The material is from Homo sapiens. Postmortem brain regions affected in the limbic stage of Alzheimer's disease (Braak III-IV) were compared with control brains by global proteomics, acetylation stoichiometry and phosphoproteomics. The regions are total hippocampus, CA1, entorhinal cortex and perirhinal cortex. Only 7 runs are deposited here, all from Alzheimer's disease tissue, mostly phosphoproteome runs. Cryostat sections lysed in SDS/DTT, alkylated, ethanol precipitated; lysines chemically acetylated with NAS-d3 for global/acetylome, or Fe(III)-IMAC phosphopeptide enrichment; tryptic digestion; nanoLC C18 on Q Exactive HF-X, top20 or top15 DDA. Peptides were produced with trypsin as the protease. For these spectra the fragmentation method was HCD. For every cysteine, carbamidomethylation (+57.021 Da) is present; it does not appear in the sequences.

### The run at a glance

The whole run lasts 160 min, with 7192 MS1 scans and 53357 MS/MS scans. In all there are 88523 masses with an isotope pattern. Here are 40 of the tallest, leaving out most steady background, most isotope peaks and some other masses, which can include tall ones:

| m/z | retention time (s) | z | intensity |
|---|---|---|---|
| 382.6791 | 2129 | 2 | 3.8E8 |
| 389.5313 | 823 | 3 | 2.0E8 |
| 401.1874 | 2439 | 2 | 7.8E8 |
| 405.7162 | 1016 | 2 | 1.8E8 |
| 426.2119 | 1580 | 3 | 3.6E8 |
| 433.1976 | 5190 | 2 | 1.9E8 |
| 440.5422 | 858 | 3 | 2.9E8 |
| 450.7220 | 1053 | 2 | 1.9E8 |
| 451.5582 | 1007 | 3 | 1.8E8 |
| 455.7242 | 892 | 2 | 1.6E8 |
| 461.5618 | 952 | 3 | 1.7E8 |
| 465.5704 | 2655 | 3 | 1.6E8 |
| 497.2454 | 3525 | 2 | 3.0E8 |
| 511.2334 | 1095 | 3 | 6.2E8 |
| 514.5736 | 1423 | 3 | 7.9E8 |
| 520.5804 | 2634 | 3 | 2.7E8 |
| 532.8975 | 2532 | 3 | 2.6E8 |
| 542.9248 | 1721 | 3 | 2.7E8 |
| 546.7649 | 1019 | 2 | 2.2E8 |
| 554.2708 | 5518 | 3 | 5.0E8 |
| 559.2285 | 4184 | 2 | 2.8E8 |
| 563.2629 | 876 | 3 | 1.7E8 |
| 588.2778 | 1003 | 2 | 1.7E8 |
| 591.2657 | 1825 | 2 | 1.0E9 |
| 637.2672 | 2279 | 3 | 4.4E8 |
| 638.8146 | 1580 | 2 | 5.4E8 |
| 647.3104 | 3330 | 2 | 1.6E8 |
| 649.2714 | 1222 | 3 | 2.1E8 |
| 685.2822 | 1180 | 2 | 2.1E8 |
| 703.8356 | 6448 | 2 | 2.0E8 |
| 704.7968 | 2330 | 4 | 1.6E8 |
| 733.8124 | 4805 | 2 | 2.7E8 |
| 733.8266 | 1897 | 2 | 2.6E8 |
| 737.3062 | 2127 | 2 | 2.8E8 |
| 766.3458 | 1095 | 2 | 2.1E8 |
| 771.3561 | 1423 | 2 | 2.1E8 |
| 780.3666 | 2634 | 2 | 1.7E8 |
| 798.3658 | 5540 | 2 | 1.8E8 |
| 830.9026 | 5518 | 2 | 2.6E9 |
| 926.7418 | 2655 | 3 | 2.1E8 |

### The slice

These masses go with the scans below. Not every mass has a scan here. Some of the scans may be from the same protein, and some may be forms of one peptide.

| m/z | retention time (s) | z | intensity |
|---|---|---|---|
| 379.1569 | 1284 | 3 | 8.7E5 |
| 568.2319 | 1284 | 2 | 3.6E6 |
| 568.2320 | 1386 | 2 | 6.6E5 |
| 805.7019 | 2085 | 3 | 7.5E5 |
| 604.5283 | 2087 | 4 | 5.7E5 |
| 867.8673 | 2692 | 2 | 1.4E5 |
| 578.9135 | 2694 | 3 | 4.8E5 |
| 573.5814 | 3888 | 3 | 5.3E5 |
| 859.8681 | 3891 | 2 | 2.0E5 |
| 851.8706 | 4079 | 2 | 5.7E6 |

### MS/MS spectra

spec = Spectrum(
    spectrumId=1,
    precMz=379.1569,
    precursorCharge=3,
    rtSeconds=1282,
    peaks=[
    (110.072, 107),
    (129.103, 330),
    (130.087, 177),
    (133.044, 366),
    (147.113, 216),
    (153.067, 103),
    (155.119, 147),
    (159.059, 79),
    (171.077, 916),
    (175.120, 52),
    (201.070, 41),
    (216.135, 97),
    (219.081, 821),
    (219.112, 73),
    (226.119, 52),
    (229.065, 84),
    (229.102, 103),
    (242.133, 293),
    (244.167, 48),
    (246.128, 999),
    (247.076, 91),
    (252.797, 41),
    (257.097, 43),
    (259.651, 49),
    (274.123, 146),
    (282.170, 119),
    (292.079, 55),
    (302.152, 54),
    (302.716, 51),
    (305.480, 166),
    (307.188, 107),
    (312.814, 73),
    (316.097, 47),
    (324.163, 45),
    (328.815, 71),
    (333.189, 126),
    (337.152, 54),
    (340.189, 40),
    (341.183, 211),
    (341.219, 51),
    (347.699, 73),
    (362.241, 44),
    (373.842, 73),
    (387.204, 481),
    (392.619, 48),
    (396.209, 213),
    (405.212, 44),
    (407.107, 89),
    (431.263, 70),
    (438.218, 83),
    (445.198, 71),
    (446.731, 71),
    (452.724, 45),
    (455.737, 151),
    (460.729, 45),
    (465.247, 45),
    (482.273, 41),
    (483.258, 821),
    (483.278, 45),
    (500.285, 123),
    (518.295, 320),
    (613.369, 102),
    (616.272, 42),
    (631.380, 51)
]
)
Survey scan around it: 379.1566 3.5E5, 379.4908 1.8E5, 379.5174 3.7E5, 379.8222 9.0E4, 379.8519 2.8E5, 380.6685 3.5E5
Leading candidate: DMCLSS(+79.97)SKK
Posterior probability: 85%
Close rivals: DMCLS(+79.97)SSKK (15%)
The peaks do not settle the modification site.
From: Synaptic vesicle glycoprotein 2B (SV2B, Q7L1I2)
Fragment matches (first sequence):
219.081  a2+
133.044  imm C(cam)
129.103  y1-H2O+
518.295  y5-H3PO4+
147.113  y1+
396.209  y7-H3PO4++
130.087  y1-NH3+
216.135  y4-H3PO4++
247.076  b2+
407.107  b3+
229.065  b2-H2O+
445.198  y7++
431.263  y4-H3PO4+
631.380  y6-H3PO4+
259.651  y5-H3PO4++
362.241  y3+
616.272  y5+

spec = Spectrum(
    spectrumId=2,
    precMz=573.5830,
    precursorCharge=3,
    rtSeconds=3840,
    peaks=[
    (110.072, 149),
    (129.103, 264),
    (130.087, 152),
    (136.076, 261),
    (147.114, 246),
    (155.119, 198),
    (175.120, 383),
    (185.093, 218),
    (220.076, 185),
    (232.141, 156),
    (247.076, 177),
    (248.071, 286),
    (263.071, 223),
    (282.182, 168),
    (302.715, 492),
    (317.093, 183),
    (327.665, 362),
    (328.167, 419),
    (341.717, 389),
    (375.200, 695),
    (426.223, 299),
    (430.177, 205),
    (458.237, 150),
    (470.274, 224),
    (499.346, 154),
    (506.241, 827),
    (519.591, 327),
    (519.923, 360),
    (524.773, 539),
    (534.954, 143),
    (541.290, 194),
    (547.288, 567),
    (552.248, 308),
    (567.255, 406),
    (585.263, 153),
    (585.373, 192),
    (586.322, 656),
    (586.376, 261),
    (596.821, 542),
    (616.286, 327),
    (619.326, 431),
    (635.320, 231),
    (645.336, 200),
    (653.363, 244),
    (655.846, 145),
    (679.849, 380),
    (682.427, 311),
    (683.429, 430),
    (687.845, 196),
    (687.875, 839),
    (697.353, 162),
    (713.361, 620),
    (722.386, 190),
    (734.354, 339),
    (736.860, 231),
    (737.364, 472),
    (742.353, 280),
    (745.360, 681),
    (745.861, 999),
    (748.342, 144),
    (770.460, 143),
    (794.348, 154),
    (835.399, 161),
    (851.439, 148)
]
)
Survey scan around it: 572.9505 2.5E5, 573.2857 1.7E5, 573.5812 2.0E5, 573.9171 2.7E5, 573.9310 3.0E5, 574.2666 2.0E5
Leading candidate: M(+15.99)DS(+79.97)LRGQTDLMAER
Posterior probability: 98%
From: Synaptic vesicle glycoprotein 2B (SV2B, Q7L1I2)
Fragment matches:
506.241  y4+
375.200  y3+
737.364  y13-H3PO4++
619.326  y5+
175.120  y1+
679.849  y12-H3PO4++
734.354  y6+
552.248  parent-CH4SO+++
263.071  b2+
645.336  y11++
835.399  y7+

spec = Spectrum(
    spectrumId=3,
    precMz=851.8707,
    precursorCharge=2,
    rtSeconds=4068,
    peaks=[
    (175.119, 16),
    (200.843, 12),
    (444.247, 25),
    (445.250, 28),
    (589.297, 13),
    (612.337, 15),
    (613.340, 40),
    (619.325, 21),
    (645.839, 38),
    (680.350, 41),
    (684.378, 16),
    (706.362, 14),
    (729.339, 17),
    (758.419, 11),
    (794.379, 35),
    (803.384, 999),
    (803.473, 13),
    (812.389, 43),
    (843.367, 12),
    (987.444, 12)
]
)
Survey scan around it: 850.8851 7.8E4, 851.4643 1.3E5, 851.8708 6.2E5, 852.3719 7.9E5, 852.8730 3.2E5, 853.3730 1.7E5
Leading candidate: MDS(+79.97)LRGQTDLMAER
Posterior probability: 40%
Close rivals: MDSLRGQT(+79.97)DLMAER (20%)
The peaks do not settle the modification site.
From: Synaptic vesicle glycoprotein 2B (SV2B, Q7L1I2), if the peptide is right
Fragment matches (first sequence):
619.325  y5+
175.119  y1+
843.367  parent-NH3++

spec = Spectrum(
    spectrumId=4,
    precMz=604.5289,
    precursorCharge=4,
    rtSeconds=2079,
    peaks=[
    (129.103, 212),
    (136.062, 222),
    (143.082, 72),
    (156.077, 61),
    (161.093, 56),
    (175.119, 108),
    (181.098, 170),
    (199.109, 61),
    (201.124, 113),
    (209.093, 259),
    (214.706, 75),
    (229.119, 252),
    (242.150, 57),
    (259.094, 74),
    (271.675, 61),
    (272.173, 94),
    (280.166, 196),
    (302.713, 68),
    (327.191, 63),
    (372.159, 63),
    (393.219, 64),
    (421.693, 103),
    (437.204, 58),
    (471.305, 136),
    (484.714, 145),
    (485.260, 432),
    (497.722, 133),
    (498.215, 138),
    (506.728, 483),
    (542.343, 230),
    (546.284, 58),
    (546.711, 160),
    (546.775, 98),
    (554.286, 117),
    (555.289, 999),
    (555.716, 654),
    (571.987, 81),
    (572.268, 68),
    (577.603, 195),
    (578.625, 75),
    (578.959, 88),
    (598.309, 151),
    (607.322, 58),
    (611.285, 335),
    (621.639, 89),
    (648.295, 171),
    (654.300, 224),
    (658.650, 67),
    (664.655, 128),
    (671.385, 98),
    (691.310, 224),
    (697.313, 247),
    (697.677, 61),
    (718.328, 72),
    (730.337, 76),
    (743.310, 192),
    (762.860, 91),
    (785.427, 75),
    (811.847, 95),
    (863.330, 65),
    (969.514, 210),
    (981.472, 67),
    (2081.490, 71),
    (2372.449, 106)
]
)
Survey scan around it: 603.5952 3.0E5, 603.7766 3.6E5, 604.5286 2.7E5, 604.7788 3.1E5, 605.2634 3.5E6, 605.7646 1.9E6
Leading candidate: EPVEETDRPS(+79.97)PEPSNEAAKPR
Posterior probability: 95%
From: Opioid growth factor receptor-like protein 1 (OGFRL1, Q5TC84)
Fragment matches:
485.260  y9++
611.285  y16+++
209.093  b2-H2O+
697.313  y18+++
542.343  y5+
654.300  y17+++
969.514  y9+
577.603  y15+++
598.309  y11++
471.305  y4+
175.119  y1+
671.385  y6+
272.173  y2+
730.337  y13++
785.427  y7+
572.268  y20++++
393.219  y7++
327.191  y6-H2O++
199.109  a2+
271.675  y5++
437.204  b4-H2O+

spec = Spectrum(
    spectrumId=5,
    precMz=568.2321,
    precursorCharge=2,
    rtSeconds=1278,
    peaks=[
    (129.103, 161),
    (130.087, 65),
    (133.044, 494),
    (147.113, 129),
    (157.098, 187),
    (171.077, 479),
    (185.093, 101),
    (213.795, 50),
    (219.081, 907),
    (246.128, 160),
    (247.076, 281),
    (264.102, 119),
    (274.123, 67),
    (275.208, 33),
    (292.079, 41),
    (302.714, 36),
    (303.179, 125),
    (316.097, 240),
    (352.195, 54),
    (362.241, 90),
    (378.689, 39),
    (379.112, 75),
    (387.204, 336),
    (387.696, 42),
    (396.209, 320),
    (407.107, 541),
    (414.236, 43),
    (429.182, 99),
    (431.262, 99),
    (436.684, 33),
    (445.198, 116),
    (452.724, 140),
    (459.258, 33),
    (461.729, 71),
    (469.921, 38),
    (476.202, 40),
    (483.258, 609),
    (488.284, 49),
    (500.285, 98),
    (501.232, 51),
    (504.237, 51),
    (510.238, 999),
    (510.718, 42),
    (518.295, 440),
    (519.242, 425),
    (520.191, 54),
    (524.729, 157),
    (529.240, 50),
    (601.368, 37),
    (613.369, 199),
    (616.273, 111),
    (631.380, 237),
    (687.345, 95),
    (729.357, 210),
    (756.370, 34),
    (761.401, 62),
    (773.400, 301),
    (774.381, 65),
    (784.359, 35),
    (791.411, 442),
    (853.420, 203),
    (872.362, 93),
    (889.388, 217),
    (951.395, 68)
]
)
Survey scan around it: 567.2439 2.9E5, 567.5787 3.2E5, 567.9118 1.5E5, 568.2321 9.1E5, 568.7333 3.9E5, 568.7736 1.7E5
The same neutral mass as scan 1, at another charge and at about the same time. Shared peaks include scan 1's b2+, b3+, y1+, y3+, y5+ and y7++.
Leading candidate: DMCLSS(+79.97)SKK
Posterior probability: 95%
From: Synaptic vesicle glycoprotein 2B (SV2B, Q7L1I2)
Fragment matches:
219.081  a2+
407.107  b3+
133.044  imm C(cam)
791.411  y7-H3PO4+
518.295  y5-H3PO4+
519.242  parent-H3PO4++
396.209  y7-H3PO4++
247.076  b2+
631.380  y6-H3PO4+
889.388  y7+
729.357  y6+
129.103  y1-H2O+
246.128  CL-CO internal
147.113  y1+
445.198  y7++
616.273  y5+
431.262  y4-H3PO4+
872.362  y7-NH3+
362.241  y3+
379.112  a3+
461.729  y8-H3PO4++
274.123  CL internal
130.087  y1-NH3+
520.191  b4+
529.240  y4+
510.718  y8++
292.079  MC internal
275.208  y2+
436.684  y7-NH3++

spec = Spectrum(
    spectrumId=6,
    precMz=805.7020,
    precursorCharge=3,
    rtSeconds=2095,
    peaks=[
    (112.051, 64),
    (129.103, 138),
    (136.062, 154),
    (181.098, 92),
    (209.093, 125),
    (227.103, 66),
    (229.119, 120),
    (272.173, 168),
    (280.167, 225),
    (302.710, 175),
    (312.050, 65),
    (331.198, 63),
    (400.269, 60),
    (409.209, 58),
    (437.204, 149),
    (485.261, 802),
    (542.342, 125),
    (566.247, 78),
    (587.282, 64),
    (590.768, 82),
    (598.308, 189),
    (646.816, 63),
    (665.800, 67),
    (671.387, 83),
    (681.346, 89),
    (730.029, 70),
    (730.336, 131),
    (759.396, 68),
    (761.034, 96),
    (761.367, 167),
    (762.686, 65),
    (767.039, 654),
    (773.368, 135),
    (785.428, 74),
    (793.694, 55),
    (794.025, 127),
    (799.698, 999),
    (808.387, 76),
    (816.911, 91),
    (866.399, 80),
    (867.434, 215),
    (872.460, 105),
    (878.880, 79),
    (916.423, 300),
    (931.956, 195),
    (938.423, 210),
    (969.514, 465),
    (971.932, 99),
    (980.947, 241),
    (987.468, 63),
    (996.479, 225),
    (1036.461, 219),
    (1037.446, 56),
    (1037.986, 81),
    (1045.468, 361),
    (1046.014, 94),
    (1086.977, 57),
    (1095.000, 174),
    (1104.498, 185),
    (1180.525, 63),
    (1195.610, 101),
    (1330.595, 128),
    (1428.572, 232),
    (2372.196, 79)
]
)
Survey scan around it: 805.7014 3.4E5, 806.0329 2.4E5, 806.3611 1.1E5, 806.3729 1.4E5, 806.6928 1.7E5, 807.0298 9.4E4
Same neutral mass as scan 4, in a different charge state and at about the same time. Shared peaks include scan 4's y2+, y5+, y6+, y7+, y9+, y9++, y11++ and y13++.
Leading candidate: EPVEETDRPS(+79.97)PEPSNEAAKPR
Posterior probability: 99%
From: Opioid growth factor receptor-like protein 1 (OGFRL1, Q5TC84)
Fragment matches:
799.698  parent-H2O+++
485.261  y9++
969.514  y9+
1045.468  y18++
916.423  y16++
980.947  y17++
1428.572  b12-H2O+
996.479  y18-H3PO4++
1036.461  b9-NH3+
867.434  y16-H3PO4++
938.423  b8-H2O+
931.956  y17-H3PO4++
598.308  y11++
1095.000  y19++
272.173  y2+
437.204  b4-H2O+
730.336  y13++
209.093  b2-H2O+
542.342  y5+
229.119  VE internal
872.460  y8+
1195.610  y11+
971.932  y17-H2O++
1046.014  y19-H3PO4++
816.911  y15-H3PO4++
681.346  y13-H3PO4++
671.387  y6+
566.247  b5-H2O+
808.387  y14++
785.428  y7+
759.396  y14-H3PO4++
227.103  b2+
762.686  y20+++
400.269  y3+

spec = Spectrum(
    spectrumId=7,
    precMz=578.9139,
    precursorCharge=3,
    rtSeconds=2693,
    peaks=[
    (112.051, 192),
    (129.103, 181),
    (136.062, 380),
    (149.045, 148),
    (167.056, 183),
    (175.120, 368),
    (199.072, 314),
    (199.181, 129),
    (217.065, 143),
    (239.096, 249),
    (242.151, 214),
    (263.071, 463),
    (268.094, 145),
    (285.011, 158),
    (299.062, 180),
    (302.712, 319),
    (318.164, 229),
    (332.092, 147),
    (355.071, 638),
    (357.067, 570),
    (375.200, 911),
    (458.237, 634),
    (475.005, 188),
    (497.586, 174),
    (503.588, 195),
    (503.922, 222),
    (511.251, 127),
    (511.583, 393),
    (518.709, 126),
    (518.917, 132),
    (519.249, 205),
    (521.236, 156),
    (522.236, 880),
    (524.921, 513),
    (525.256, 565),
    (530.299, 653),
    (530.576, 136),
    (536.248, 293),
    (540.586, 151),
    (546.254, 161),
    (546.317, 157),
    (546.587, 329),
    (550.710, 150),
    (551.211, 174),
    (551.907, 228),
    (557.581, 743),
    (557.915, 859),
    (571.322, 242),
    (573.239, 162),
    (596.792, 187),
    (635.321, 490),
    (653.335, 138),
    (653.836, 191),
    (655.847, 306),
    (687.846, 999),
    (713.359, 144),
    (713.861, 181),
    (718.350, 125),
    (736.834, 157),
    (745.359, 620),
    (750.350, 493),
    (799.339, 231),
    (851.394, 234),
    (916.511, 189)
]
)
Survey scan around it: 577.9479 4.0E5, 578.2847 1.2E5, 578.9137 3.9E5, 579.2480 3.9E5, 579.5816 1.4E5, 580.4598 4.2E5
Against scan 2, this peptide measures about 15.99 Da heavier. The peaks in common include that scan's b2+, y1+ and y3+. Moved by the same mass, divided by the ion's charge: scan 2's y4+ to 522.236, y5+ to 635.321, y6+ to 750.350, y7+ to 851.394, y11++ to 653.335.
Leading candidate: M(+15.99)DS(+79.97)LRGQTDLM(+15.99)AER
Posterior probability: 99%
From: Synaptic vesicle glycoprotein 2B (SV2B, Q7L1I2)
Fragment matches:
687.846  y12-H3PO4++
375.200  y3+
522.236  y4+
557.915  parent-CH4SO+++ isotope
557.581  parent-CH4SO+++
458.237  y4-CH4SO+
745.359  y13-H3PO4++
750.350  y6+
635.321  y5+
263.071  b2+
175.120  y1+
199.072  b2-CH4SO+
571.322  y5-CH4SO+
851.394  y7+
318.164  y5++
653.836  y11++ isotope
596.792  y10++
551.211  b9++ isotope
573.239  parent-NH3+++
546.254  parent-H3PO4+++
736.834  y12++
550.710  b9++
332.092  b3-H3PO4+
653.335  y11++

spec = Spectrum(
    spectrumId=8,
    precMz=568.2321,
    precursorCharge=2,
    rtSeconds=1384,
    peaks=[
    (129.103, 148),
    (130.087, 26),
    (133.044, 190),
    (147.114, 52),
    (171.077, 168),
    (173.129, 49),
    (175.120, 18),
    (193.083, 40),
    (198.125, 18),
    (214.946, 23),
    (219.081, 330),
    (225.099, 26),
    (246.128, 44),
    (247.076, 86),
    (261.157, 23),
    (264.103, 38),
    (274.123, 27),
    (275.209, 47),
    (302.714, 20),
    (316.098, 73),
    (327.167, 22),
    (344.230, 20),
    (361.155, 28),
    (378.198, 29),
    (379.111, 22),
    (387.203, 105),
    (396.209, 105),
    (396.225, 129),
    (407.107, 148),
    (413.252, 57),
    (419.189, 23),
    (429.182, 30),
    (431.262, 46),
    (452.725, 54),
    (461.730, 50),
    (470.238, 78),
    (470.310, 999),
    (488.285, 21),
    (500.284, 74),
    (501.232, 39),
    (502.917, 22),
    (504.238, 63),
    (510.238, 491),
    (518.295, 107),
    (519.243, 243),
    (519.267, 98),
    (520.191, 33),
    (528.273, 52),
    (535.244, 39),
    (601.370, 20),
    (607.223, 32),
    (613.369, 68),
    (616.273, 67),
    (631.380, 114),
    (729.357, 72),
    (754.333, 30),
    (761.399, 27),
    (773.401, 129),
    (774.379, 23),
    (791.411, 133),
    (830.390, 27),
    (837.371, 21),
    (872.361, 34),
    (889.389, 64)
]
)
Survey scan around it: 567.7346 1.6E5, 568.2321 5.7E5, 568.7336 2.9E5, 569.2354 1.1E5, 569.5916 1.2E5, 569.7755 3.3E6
The same precursor as scan 5, but 2 min later. A modification may sit on another residue here, which would move the fragments between the two sites. Recurring here: scan 5's b2+, b3+, b4+, y1+, y2+, y5+, y6+ and y7+.
Leading candidate: DMCLSSS(+79.97)KK
Posterior probability: 70%
Close rivals: DMCLSS(+79.97)SKK (30%)
The peaks do not settle the modification site.
From: Synaptic vesicle glycoprotein 2B (SV2B, Q7L1I2)
Fragment matches (first sequence):
219.081  a2+
519.243  parent-H3PO4++
133.044  imm C(cam)
129.103  y1-H2O+
407.107  b3+
791.411  y7-H3PO4+
631.380  y6-H3PO4+
518.295  y5-H3PO4+
396.209  y7-H3PO4++
247.076  b2+
729.357  y6+
616.273  y5+
889.389  y7+
147.114  y1+
461.730  y8-H3PO4++
275.209  y2+
431.262  y4-H3PO4+
872.361  y7-NH3+
520.191  b4+
607.223  b5+
361.155  CLS internal
130.087  y1-NH3+
379.111  a3+
344.230  y3-H3PO4+

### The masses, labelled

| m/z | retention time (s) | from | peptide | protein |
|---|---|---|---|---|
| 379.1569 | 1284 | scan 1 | DMCLSS(+79.97)SKK (site uncertain) | SV2B |
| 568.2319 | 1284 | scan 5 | DMCLSS(+79.97)SKK | SV2B |
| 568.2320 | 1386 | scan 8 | DMCLSSS(+79.97)KK (site uncertain) | SV2B |
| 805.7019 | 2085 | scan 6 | EPVEETDRPS(+79.97)PEPSNEAAKPR | OGFRL1 |
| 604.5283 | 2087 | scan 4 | EPVEETDRPS(+79.97)PEPSNEAAKPR | OGFRL1 |
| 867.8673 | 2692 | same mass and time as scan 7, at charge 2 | M(+15.99)DS(+79.97)LRGQTDLM(+15.99)AER | SV2B |
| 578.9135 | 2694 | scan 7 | M(+15.99)DS(+79.97)LRGQTDLM(+15.99)AER | SV2B |
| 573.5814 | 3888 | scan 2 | M(+15.99)DS(+79.97)LRGQTDLMAER | SV2B |
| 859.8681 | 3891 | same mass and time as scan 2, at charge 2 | M(+15.99)DS(+79.97)LRGQTDLMAER | SV2B |
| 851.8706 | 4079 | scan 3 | MDS(+79.97)LRGQTDLMAER (only a guess) | SV2B, if the peptide is right |

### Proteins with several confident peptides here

- Scans 1, 2, 5, 7 and 8: 2 peptides of Synaptic vesicle glycoprotein 2B (SV2B, Q7L1I2). These scans cover residues 71-84 and 139-147 of its 683 residues. Scan 3 may belong here too.